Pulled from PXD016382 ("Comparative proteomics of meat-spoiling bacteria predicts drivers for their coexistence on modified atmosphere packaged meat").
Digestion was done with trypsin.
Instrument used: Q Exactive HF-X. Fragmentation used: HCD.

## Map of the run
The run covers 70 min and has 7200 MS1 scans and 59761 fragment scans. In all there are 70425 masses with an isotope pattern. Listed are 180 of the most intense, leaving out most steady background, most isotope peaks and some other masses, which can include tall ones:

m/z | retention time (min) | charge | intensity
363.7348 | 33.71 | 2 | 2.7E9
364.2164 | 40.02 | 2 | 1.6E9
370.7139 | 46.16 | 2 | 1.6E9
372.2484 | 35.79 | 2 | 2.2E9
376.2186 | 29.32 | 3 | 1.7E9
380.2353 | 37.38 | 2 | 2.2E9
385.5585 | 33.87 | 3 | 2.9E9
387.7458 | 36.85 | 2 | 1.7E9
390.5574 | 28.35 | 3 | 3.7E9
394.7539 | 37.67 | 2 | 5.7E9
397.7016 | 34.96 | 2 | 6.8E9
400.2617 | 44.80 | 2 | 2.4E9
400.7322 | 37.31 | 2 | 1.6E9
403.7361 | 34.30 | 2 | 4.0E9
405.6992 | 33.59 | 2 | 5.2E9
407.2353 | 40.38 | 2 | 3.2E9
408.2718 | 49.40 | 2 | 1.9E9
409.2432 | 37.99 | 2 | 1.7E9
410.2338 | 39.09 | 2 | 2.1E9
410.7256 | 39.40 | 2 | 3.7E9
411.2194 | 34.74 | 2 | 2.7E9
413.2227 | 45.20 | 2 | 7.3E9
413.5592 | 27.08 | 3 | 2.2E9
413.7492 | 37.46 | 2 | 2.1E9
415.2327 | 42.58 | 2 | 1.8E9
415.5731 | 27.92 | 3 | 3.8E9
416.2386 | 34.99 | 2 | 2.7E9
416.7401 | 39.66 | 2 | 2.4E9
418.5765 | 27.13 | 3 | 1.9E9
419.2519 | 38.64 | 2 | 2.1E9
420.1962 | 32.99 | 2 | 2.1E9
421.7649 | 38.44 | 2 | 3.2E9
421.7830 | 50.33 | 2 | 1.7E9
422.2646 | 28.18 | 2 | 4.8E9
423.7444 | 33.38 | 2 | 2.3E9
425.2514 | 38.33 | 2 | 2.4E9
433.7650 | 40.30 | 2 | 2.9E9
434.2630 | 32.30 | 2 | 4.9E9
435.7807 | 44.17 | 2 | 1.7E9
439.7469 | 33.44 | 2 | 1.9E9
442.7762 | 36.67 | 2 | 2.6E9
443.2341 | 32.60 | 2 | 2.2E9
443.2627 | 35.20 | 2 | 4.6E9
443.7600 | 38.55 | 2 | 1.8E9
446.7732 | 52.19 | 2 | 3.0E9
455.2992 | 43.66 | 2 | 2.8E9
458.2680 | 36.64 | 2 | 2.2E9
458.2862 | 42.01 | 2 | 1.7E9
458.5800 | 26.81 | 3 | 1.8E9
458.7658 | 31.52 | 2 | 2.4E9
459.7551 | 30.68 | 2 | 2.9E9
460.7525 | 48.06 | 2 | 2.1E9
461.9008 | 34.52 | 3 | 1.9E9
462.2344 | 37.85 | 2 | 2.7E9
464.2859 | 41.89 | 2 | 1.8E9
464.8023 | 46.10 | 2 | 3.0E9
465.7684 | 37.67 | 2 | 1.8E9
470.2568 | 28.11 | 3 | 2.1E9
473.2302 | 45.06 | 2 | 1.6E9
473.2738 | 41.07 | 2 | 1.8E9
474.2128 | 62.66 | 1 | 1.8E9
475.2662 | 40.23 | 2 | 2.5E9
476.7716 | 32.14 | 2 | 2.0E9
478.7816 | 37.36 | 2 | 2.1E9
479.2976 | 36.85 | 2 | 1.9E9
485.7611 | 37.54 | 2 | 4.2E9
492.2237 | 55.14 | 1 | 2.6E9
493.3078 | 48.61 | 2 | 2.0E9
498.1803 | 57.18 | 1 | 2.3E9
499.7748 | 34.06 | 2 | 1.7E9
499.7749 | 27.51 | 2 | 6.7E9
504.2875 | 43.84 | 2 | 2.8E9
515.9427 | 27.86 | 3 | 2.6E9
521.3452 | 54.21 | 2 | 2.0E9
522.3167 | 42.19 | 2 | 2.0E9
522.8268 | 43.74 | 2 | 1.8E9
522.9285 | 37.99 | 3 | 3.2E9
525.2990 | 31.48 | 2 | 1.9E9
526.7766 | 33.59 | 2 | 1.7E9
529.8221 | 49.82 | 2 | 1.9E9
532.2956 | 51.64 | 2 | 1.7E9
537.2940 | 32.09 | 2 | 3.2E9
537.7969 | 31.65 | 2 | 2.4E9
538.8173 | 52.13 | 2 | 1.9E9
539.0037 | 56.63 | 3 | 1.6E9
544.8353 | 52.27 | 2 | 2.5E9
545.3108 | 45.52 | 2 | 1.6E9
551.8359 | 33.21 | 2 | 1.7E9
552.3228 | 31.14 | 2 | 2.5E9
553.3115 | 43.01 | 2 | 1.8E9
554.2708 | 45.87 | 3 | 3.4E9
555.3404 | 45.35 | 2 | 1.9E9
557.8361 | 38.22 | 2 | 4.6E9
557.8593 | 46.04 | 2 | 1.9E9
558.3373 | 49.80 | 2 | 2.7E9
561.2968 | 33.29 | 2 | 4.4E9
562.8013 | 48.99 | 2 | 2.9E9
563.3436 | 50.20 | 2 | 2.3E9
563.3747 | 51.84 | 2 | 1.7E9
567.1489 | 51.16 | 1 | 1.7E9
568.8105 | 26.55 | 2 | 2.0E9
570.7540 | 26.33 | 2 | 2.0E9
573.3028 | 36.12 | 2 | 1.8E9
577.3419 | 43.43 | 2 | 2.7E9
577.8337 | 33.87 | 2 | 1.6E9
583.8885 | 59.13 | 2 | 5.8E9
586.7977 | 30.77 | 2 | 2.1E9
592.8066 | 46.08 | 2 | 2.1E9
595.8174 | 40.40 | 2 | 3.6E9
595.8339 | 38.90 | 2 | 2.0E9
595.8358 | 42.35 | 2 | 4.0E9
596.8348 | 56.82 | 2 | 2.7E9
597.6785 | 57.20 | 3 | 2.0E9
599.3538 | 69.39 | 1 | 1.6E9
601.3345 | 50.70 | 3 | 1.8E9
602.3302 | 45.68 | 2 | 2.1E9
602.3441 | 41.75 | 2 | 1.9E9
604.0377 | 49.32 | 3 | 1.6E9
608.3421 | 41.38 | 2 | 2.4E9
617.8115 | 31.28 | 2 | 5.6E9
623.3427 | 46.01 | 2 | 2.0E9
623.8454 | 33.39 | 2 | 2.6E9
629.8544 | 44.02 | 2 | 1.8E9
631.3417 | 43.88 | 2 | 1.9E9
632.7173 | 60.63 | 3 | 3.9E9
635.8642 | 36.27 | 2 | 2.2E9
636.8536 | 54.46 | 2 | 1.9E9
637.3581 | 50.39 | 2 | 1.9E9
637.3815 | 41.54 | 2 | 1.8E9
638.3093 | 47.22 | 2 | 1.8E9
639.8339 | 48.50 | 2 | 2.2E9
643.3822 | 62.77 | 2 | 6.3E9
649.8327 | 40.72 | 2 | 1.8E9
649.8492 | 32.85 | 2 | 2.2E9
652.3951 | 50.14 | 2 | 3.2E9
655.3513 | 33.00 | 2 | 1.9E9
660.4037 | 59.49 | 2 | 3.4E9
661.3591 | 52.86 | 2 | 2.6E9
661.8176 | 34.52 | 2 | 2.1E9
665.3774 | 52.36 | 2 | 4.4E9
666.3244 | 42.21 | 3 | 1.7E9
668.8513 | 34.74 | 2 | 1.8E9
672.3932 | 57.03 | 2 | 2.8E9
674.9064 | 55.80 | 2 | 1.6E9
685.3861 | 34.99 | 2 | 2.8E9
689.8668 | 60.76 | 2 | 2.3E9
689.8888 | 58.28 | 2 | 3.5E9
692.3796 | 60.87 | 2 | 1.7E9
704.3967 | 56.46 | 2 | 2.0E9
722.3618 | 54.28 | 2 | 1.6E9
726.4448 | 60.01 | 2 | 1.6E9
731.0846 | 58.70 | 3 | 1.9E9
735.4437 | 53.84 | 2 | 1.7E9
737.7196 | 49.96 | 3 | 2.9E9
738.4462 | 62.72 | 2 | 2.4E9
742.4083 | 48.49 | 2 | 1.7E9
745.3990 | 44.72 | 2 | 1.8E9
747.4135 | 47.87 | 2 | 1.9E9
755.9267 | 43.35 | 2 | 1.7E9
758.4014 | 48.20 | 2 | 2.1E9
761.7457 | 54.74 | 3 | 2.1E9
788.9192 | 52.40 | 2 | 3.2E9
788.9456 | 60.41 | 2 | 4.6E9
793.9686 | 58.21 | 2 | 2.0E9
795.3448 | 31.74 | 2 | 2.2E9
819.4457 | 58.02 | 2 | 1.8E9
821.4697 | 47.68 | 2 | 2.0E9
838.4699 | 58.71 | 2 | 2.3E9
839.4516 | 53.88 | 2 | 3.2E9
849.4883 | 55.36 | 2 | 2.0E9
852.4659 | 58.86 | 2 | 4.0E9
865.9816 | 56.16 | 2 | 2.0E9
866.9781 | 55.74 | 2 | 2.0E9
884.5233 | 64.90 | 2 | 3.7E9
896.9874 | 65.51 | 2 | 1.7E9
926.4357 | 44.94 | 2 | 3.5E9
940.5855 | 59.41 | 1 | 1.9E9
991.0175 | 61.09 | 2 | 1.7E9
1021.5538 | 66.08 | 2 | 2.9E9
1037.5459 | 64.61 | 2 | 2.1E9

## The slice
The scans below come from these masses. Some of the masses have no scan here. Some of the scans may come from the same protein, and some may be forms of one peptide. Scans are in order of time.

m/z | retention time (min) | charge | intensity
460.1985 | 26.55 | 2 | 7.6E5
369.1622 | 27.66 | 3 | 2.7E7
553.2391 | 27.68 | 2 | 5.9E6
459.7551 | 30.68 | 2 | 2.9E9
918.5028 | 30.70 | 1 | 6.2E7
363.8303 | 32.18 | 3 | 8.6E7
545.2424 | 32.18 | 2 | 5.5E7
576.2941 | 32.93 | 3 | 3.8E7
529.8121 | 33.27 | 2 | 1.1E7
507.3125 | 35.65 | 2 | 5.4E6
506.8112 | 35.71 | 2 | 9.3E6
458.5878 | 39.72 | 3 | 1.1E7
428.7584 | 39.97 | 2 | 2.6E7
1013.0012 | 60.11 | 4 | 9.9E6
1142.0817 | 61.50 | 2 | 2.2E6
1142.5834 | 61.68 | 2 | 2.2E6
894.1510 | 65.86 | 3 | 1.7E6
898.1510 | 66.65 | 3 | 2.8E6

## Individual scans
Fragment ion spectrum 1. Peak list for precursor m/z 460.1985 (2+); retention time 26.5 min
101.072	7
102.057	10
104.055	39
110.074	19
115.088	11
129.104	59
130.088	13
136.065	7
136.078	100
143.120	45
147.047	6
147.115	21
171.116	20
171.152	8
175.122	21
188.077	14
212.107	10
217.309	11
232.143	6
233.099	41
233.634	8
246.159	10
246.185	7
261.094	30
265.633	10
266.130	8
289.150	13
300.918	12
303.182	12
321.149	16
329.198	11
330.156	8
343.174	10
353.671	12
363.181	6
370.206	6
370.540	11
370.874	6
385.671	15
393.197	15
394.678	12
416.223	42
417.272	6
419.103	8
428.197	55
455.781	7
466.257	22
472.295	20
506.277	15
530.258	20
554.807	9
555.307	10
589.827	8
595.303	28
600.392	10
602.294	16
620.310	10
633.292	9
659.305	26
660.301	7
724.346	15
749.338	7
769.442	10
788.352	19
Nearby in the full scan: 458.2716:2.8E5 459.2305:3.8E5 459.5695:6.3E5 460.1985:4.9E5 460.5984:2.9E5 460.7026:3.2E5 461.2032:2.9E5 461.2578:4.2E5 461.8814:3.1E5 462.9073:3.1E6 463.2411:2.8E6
Ion assignments:
- y1, 175.122
- y2, 246.159
- y3, 393.197
- y4, 530.258
- y4 2+, 265.633
- y5, 659.305
- y5 2+, 330.156
- y6, 788.352
- y6 2+, 394.678
- b2, 261.094
- y3-CH4SO, 329.198
- y4-CH4SO, 466.257
- y4-CH4SO 2+, 233.634
- y5-CH4SO, 595.303
- y5-H2O 2+, 321.149
- y6-CH4SO, 724.346
- y6-H2O 2+, 385.671
- a2, 233.099
- p-CH4SO 2+, 428.197
- imm E, 102.057
- imm M, 104.055
- imm H, 110.074
Possible sequences:
1) MEEHM[Oxidation]AR (confidence 99%)
From: Putative pyruvate oxidase, thiamin-dependent, FAD-binding (BTBSAS_160025, A0A2X0Q197)

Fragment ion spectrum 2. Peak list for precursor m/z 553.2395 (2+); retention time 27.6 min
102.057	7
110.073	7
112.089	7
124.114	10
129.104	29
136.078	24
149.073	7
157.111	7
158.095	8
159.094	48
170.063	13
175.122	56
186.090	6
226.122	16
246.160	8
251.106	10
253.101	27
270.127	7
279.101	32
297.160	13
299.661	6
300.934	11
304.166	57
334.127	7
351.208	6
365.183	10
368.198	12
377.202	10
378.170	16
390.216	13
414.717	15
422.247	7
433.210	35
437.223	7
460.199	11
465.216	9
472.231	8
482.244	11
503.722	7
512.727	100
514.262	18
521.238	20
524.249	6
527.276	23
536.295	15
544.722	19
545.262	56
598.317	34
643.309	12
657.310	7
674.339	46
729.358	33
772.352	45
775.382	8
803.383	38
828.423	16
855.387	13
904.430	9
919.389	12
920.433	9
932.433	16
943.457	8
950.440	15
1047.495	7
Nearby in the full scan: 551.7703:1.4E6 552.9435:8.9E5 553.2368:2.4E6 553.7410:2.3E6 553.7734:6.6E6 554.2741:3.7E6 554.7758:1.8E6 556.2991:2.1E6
Ion assignments:
- y1, 175.122
- y2, 246.160
- y3, 377.202
- y4, 514.262
- y5, 643.309
- y6, 772.352
- y7, 919.389
- y7 2+, 460.199
- b2, 334.127
- y1-H2O, 157.111
- y1-NH3, 158.095
- y6-NH3 2+, 378.170
- y7-CH4SO, 855.387
- b2-CH4SO, 270.127
- p-CH4SO 2+, 521.238
- p-NH3 2+, 544.722
- imm E, 102.057
- imm H, 110.073
- imm R-NH3, 112.089
- imm W, 159.094
Possible sequences:
1) WM[Oxidation]EEHMAR (confidence 99%)
From: Putative pyruvate oxidase, thiamin-dependent, FAD-binding (BTBSAS_160025, A0A2X0Q197)
Looks chimeric with: YDVMAHSQR, 2+, precursor 553.77. Ions: b2 279.101, y3 390.216, y4 527.276, y5 598.317, y6 729.358, y7 828.423, y8 943.457

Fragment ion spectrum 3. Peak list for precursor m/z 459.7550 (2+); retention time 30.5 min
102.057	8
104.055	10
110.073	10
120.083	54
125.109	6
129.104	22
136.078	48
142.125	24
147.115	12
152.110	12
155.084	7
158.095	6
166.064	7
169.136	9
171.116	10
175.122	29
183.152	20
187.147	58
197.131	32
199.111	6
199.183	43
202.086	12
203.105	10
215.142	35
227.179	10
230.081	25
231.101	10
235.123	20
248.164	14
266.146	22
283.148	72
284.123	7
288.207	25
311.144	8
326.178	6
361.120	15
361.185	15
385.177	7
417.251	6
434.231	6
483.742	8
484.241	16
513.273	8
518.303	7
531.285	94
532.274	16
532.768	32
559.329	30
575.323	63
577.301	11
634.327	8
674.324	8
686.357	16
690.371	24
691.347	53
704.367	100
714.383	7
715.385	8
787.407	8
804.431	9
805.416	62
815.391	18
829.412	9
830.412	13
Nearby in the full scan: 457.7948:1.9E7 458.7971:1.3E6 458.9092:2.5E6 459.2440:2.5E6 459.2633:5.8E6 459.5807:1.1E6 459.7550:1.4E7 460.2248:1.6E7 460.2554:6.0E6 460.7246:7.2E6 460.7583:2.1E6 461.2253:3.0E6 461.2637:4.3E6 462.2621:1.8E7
Ion assignments:
- y1, 175.122
- y2, 288.207
- y3, 417.251
- y4, 518.303
- y5, 575.323
- y6, 704.367
- y7, 805.416
- b2, 215.142
- y1-NH3, 158.095
- y6-H2O, 686.357
- y7-H2O, 787.407
- b2-H2O, 197.131
- b3-H2O, 326.178
- a2, 187.147
- imm E, 102.057
Possible sequences:
1) LTEGTELR (confidence 99%)
From: Triosephosphate isomerase (tpiA, A0A1D2K0X9)

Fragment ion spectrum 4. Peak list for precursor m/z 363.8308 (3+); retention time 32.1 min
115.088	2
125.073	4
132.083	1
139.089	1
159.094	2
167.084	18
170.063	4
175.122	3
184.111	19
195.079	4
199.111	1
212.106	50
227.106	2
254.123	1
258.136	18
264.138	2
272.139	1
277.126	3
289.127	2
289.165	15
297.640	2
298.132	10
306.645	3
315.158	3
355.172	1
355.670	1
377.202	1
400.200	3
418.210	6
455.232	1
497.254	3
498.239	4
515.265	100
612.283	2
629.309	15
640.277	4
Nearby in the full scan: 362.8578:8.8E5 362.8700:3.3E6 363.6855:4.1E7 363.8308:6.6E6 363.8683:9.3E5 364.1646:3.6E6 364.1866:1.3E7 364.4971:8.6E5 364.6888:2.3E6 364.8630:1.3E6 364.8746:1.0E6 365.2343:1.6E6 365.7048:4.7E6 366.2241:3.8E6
Ion assignments:
- y1, 175.122
- y3, 377.202
- imm W, 159.094
Possible sequences:
1) WMEEHMAR (confidence 90%)
From: Putative pyruvate oxidase, thiamin-dependent, FAD-binding (BTBSAS_160025, A0A2X0Q197)

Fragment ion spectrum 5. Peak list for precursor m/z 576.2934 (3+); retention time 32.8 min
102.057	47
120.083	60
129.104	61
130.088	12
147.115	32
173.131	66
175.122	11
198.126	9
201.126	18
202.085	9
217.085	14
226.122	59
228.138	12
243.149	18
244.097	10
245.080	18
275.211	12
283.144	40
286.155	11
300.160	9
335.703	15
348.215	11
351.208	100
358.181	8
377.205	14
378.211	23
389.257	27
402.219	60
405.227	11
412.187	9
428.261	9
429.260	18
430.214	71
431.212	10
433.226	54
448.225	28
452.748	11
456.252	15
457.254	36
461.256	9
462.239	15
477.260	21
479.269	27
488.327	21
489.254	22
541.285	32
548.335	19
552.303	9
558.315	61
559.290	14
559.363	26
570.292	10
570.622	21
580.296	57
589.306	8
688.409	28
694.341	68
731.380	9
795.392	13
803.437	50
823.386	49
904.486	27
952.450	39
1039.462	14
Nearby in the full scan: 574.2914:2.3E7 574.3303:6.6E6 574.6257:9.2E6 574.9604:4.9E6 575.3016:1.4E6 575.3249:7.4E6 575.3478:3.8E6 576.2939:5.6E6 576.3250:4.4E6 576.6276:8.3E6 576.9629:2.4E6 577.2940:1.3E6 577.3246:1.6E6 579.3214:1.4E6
Ion assignments:
- y1, 147.115
- y2, 275.211
- y3, 389.257
- y4, 488.327
- y5, 559.363
- y6, 688.409
- y7, 803.437
- y7 2+, 402.219
- y8, 904.486
- y8 2+, 452.748
- b2, 286.155
- b3, 433.226
- b4, 580.296
- b5, 694.341
- b6, 823.386
- b8, 1039.462
- y1-H2O, 129.104
- y1-NH3, 130.088
- y6-H2O 2+, 335.703
- a3, 405.227
- a4, 552.303
- a6, 795.392
- p-H2O 3+, 570.292
- p-NH3 3+, 570.622
- int. EAV, 300.160
- imm E, 102.057
- imm F, 120.083
Possible sequences:
1) REFFNETDEAVNKK (confidence 99%)
From: Triosephosphate isomerase (tpiA, A0A1D2K0X9)

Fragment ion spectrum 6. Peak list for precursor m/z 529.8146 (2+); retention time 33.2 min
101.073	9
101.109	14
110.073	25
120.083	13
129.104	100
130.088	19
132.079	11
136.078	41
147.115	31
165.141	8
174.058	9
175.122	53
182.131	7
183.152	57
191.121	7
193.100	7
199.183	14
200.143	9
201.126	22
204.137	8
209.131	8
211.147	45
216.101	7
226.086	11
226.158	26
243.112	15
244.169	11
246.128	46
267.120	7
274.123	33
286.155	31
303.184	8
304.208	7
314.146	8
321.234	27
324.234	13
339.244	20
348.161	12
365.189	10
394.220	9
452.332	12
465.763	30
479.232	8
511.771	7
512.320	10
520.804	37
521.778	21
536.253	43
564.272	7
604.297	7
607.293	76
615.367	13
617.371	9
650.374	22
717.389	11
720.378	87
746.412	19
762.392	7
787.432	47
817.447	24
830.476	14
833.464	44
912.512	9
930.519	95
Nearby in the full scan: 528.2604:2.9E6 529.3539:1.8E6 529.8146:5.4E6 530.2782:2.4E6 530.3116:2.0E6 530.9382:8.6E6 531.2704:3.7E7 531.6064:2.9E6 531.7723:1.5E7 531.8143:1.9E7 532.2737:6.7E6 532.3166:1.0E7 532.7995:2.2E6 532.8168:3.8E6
Ion assignments:
- y1, 147.115
- y2, 365.189
- y3, 479.232
- y4, 536.253
- y5, 607.293
- y6, 720.378
- y7, 833.464
- y8, 930.519
- y8 2+, 465.763
- b2, 226.158
- b3, 339.244
- b4, 452.332
- b8, 912.512
- y1-H2O, 129.104
- y1-NH3, 130.088
- y2-NH3, 348.161
- b2-NH3, 209.131
- b3-H2O, 321.234
- a1, 101.109
- p-H2O 2+, 520.804
- int. PI-CO, 183.152
- int. PI, 211.147
- int. AGN, 243.112
- int. PII, 324.234
Possible sequences:
1) KPIIAGNW[Dioxidation]K (confidence 90%)
From: Triosephosphate isomerase (tpiA, A0A1D2K0X9)

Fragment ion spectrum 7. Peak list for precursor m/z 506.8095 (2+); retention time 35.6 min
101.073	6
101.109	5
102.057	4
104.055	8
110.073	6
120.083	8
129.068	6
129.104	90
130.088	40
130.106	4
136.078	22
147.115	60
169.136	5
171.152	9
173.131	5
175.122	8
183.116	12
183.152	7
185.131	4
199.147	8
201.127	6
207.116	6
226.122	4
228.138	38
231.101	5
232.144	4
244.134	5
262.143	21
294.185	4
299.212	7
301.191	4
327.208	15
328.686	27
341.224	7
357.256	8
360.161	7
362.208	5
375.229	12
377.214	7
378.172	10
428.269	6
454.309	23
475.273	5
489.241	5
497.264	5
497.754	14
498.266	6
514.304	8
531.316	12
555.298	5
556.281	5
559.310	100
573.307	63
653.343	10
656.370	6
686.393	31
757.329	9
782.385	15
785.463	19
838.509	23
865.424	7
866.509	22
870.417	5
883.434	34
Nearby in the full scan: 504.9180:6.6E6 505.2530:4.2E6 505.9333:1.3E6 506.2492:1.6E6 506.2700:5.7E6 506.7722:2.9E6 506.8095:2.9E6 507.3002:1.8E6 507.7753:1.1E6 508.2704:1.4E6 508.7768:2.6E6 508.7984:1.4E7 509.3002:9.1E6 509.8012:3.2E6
Ion assignments:
- y1, 147.115
- y3, 357.256
- y4, 454.309
- b4, 428.269
- b5, 559.310
- b6, 656.370
- b6 2+, 328.686
- b7 2+, 377.214
- b8, 866.509
- y1-H2O, 129.104
- y1-NH3, 130.088
- a5, 531.316
- a8, 838.509
- imm K, 101.109
- imm M, 104.055
- y1-H2O isotope, 130.106
Possible sequences:
1) RIASMPPLK (confidence 99%)
From: Putative pyruvate oxidase, thiamin-dependent, FAD-binding (BTBSAS_160025, A0A2X0Q197)
Looks chimeric with: GAVVLPNGTGK, 2+, precursor 506.80. Ions: b2 129.068, b3 228.138, b4 327.208, y4 362.208, y6 573.307, y7 686.393, y8 785.463

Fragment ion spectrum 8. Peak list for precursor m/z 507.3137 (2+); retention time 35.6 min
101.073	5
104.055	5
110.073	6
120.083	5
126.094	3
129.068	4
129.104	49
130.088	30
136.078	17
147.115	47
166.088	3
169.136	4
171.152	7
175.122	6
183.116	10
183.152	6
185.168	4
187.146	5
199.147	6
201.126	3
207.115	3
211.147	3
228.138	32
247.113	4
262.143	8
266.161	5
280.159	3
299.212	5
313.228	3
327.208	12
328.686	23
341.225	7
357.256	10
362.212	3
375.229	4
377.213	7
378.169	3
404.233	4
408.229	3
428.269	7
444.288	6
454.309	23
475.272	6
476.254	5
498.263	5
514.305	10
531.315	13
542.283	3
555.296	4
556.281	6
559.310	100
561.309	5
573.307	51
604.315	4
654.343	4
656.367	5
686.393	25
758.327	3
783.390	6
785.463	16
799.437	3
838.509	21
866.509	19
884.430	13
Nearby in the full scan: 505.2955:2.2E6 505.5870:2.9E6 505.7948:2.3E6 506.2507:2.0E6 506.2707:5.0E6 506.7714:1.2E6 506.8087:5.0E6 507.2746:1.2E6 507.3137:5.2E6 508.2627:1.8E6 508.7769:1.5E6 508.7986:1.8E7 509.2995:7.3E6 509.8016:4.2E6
Ion assignments:
- y1, 147.115
- y3, 357.256
- y4, 454.309
- b4, 428.269
- b5, 559.310
- b5 2+, 280.159
- b6, 656.367
- b6 2+, 328.686
- b7 2+, 377.213
- b8, 866.509
- y1-H2O, 129.104
- y1-NH3, 130.088
- b5-NH3, 542.283
- a5, 531.315
- a8, 838.509
- imm M, 104.055
Possible sequences:
1) RIASMPPLK via the M+1 peak (confidence 99%)
From: Putative pyruvate oxidase, thiamin-dependent, FAD-binding (BTBSAS_160025, A0A2X0Q197)

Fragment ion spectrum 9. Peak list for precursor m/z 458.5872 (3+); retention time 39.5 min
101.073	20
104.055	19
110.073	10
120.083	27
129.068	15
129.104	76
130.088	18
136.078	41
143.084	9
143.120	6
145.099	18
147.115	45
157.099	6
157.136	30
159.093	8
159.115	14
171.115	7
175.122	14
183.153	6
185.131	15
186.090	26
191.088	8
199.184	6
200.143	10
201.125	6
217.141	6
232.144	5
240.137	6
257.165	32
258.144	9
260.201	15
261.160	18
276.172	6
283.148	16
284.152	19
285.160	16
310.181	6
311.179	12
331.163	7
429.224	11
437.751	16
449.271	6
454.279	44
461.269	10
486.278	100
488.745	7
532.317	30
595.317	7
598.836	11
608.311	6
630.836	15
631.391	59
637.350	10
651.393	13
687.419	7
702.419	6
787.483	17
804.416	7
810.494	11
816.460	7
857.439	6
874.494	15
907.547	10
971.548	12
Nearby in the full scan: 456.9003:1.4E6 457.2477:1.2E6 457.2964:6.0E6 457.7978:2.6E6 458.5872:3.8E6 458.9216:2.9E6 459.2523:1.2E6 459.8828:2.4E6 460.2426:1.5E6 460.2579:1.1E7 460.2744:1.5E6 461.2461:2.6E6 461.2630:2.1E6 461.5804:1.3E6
Ion assignments:
- y1, 175.122
- y7, 874.494
- y7 2+, 437.751
- y8, 971.548
- y8 2+, 486.278
- y10 2+, 595.317
- y11 2+, 630.836
- b2, 185.131
- y7-CH4SO, 810.494
- y8-CH4SO, 907.547
- y8-CH4SO 2+, 454.279
- y11-CH4SO 2+, 598.836
- a2, 157.136
- imm M, 104.055
Possible sequences:
1) IASMPPLKDVM[Oxidation]R (confidence 90%)
From: Putative pyruvate oxidase, thiamin-dependent, FAD-binding (BTBSAS_160025, A0A2X0Q197)

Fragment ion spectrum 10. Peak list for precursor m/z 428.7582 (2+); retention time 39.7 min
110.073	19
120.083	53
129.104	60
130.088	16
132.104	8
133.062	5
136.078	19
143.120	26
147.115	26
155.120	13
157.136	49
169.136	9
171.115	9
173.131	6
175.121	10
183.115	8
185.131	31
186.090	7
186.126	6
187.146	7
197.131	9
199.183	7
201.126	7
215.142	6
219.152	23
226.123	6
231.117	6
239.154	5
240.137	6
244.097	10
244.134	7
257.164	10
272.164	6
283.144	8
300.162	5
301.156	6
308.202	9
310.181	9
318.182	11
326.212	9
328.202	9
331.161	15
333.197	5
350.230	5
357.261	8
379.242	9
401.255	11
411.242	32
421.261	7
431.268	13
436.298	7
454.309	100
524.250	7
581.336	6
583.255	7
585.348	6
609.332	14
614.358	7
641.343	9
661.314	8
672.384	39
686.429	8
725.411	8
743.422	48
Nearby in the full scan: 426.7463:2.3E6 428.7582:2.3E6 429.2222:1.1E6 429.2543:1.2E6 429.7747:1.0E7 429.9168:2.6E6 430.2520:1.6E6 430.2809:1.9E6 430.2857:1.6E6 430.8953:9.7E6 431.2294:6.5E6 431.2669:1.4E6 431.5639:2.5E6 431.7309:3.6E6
Against scan 7, this peptide measures about 156.10 Da lighter. Recurring here: scan 7's y1 and y4. Shifted by that mass: that scan's b4 to 272.164 (b3 here).
Ion assignments:
- y1, 147.115
- y4, 454.309
- y5, 585.348
- y6, 672.384
- y7, 743.422
- b2, 185.131
- b3, 272.164
- y1-H2O, 129.104
- y1-NH3, 130.088
- y4-H2O, 436.298
- y7-H2O, 725.411
- a2, 157.136
- int. PPL, 308.202
Possible sequences:
1) IASMPPLK (confidence 99%)
From: Putative pyruvate oxidase, thiamin-dependent, FAD-binding (BTBSAS_160025, A0A2X0Q197)

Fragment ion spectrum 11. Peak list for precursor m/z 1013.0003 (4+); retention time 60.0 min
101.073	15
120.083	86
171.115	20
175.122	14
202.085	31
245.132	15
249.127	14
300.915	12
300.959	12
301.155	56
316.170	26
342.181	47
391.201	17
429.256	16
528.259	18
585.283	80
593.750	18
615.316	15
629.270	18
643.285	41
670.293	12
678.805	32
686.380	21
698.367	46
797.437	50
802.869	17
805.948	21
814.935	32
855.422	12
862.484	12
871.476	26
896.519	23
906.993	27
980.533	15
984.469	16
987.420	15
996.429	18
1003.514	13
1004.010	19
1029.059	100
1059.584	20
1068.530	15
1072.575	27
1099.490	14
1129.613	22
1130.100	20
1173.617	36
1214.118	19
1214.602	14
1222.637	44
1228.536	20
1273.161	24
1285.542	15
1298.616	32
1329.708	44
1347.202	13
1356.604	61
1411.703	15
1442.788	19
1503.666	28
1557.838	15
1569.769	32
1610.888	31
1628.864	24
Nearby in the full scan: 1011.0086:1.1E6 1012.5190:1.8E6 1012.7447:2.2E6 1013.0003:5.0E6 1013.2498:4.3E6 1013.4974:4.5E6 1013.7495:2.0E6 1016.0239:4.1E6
Ion assignments:
- y1, 175.122
- y3, 391.201
- y4, 528.259
- y5, 585.283
- y6, 698.367
- y7, 797.437
- y10, 1173.617
- y12, 1329.708
- y13, 1442.788
- y14, 1557.838
- y15, 1628.864
- y15 2+, 814.935
- y16 2+, 871.476
- y17 2+, 906.993
- y18 2+, 980.533
- y19 2+, 1029.059
- y19 3+, 686.380
- y20 2+, 1072.575
- y23 2+, 1222.637
- y24 2+, 1273.161
- b2, 171.115
- b8, 855.422
- b9, 984.469
- b10, 1099.490
- b11, 1228.536
- b12 2+, 643.285
- b13, 1356.604
- b13 2+, 678.805
- b14, 1503.666
- b15 2+, 802.869
- b19 2+, 996.429
- y23-NH3 2+, 1214.118
- b13-NH3 2+, 670.293
- b19-H2O 2+, 987.420
- int. NS, 202.085
- int. PF, 245.132
- int. FT, 249.127
- int. PFA, 316.170
- int. PFAI, 429.256
- imm Q, 101.073
- imm F, 120.083
Possible sequences:
1) VAAQNSHFEDEGAFTGENSPFAIADLGVNYVVIGHSER via the M+1 peak (confidence 99%)
From: Triosephosphate isomerase (tpiA, A0A1D2K0X9)

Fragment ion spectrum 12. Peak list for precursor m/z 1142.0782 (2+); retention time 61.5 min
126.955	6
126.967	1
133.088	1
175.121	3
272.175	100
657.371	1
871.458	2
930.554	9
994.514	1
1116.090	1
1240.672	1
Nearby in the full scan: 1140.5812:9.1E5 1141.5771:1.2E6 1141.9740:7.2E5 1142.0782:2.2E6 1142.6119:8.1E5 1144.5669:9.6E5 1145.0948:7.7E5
Ion assignments:
- y1, 175.121
- y9, 994.514
Possible sequences:
1) IADEDAIFSIDVGTSTVWSTR (confidence 60%)
2) another sequence or form (confidence 40%)
From: Putative pyruvate oxidase, thiamin-dependent, FAD-binding (BTBSAS_160025, A0A2X0Q197), if the peptide is right

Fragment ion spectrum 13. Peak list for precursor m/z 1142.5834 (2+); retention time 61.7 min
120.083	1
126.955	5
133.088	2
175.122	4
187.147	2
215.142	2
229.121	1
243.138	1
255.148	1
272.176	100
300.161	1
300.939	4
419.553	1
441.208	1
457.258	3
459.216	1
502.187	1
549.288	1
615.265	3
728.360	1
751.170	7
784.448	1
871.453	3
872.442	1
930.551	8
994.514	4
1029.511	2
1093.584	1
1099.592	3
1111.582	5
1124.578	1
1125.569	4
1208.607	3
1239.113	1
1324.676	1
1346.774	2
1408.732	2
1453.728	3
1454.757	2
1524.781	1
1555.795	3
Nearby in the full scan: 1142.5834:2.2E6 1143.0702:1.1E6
Ion assignments:
- y1, 175.122
- y4, 549.288
- y9, 994.514
- y10, 1093.584
- y11, 1208.607
- y13, 1408.732
- y14, 1555.795
- b3, 300.161
- b7, 728.360
- imm F, 120.083
Possible sequences:
1) IADEDAIFSIDVGTSTVWSTR via the M+1 peak (confidence 90%)
From: Putative pyruvate oxidase, thiamin-dependent, FAD-binding (BTBSAS_160025, A0A2X0Q197)

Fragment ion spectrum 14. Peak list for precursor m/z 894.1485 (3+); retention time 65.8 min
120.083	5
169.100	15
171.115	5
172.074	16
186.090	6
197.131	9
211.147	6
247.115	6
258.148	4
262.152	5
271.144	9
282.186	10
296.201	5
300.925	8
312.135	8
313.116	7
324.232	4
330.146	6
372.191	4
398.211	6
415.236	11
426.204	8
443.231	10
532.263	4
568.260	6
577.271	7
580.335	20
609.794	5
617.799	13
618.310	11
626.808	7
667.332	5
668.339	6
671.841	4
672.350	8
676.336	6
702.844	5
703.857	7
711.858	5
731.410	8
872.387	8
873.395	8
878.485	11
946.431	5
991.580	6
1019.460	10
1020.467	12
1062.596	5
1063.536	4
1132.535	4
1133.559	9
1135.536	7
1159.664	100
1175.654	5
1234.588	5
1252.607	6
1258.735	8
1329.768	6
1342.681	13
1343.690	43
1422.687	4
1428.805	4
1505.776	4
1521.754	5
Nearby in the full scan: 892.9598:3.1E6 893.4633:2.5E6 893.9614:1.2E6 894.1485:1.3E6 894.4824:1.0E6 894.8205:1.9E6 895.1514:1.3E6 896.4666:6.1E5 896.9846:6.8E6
Ion assignments:
- y2, 262.152
- y6, 731.410
- y7, 878.485
- y8, 991.580
- y9, 1062.596
- y10, 1159.664
- y10 2+, 580.335
- y11, 1258.735
- y12, 1329.768
- y13, 1428.805
- b2, 172.074
- b3, 271.144
- b11 2+, 577.271
- b12, 1252.607
- b12 2+, 626.808
- b13 2+, 676.336
- b14, 1422.687
- b14 2+, 711.858
- b15, 1521.754
- b11-H2O, 1135.536
- b11-H2O 2+, 568.260
- b12-H2O, 1234.588
- b12-H2O 2+, 617.799
- b13-H2O 2+, 667.332
- b14-H2O 2+, 702.844
- int. PA, 169.100
- int. VA, 171.115
- int. VP, 197.131
- int. PAL, 282.186
- int. NVPS, 398.211
- imm F, 120.083
Possible sequences:
1) GNVPSH[Oxidation]TEIDSVVAVPALFLQEVSR (confidence 55%)
2) GNVP[Oxidation]SHTEIDSVVAVPALFLQEVSR (confidence 15%)
3) another sequence or form (confidence 30%)
From: Triosephosphate isomerase (tpiA, A0A1D2K0X9), if the peptide is right

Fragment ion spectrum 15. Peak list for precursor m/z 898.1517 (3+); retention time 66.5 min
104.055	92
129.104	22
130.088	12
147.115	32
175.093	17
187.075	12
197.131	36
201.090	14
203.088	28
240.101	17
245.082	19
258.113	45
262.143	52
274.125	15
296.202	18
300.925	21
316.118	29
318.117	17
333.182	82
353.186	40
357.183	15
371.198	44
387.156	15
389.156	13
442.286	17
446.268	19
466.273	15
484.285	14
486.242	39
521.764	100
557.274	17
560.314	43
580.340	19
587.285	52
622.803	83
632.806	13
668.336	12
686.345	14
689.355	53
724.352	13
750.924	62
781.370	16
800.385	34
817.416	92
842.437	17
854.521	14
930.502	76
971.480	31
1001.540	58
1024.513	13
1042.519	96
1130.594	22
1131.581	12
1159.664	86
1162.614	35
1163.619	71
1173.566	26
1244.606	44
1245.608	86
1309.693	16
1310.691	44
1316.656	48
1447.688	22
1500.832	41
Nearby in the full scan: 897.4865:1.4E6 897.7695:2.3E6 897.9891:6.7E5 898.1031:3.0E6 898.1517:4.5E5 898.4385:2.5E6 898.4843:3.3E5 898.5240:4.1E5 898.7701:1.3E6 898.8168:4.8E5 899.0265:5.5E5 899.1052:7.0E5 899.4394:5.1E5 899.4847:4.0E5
Ion assignments:
- y1, 147.115
- y3, 333.182
- y11, 1162.614
- y12, 1309.693
- y1-H2O, 129.104
- y1-NH3, 130.088
- y5-NH3, 587.285
Possible sequences:
1) PKDSESLAIDILTFLTGISSRDGEK (confidence 20%)
2) [Formyl]-GNVPSHTEIDSVVAVPALFLQEVSR (confidence 15%)
3) GNVPS[Formyl]HTEIDSVVAVPALFLQEVSR (confidence 10%)
4) GNVPSHTEIDS[Formyl]VVAVPALFLQEVSR (confidence 5%)
5) another sequence or form (confidence 50%)

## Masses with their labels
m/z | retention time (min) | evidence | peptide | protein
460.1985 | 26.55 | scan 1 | MEEHM[Oxidation]AR | Putative pyruvate oxidase, thiamin-dependent, FAD-binding (A0A2X0Q197)
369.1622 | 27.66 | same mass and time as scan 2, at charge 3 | WM[Oxidation]EEHMAR | Putative pyruvate oxidase, thiamin-dependent, FAD-binding (A0A2X0Q197)
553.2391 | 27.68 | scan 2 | WM[Oxidation]EEHMAR | Putative pyruvate oxidase, thiamin-dependent, FAD-binding (A0A2X0Q197)
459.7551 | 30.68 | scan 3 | LTEGTELR | tpiA
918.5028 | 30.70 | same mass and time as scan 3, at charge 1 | LTEGTELR | tpiA
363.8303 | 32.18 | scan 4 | WMEEHMAR | Putative pyruvate oxidase, thiamin-dependent, FAD-binding (A0A2X0Q197)
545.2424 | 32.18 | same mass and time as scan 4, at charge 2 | WMEEHMAR | Putative pyruvate oxidase, thiamin-dependent, FAD-binding (A0A2X0Q197)
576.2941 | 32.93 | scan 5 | REFFNETDEAVNKK | tpiA
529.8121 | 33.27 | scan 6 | KPIIAGNW[Dioxidation]K | tpiA
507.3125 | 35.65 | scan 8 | RIASMPPLK via the M+1 peak | Putative pyruvate oxidase, thiamin-dependent, FAD-binding (A0A2X0Q197)
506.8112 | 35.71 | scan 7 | RIASMPPLK | Putative pyruvate oxidase, thiamin-dependent, FAD-binding (A0A2X0Q197)
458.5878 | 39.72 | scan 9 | IASMPPLKDVM[Oxidation]R | Putative pyruvate oxidase, thiamin-dependent, FAD-binding (A0A2X0Q197)
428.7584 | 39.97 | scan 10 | IASMPPLK | Putative pyruvate oxidase, thiamin-dependent, FAD-binding (A0A2X0Q197)
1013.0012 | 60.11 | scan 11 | VAAQNSHFEDEGAFTGENSPFAIADLGVNYVVIGHSER via the M+1 peak | tpiA
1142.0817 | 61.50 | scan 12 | IADEDAIFSIDVGTSTVWSTR (uncertain) | Putative pyruvate oxidase, thiamin-dependent, FAD-binding (A0A2X0Q197), if the peptide is right
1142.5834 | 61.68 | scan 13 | IADEDAIFSIDVGTSTVWSTR via the M+1 peak | Putative pyruvate oxidase, thiamin-dependent, FAD-binding (A0A2X0Q197)
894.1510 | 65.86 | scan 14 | GNVPSH[Oxidation]TEIDSVVAVPALFLQEVSR (uncertain) | tpiA, if the peptide is right
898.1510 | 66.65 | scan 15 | PKDSESLAIDILTFLTGISSRDGEK (only a guess) | -

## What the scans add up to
- Scans 1, 2, 4, 7, 8, 9, 10 and 13: 6 peptides of Putative pyruvate oxidase, thiamin-dependent, FAD-binding (BTBSAS_160025, A0A2X0Q197). These scans cover residues 347-354, 371-391 and 561-573 of its 576 residues. Scan 12 may belong here too.
- Scans 3, 5, 6 and 11: 4 peptides of Triosephosphate isomerase (tpiA, A0A1D2K0X9). These scans cover residues 3-11 and 53-112 of its 251 residues. Scan 14 may belong here too.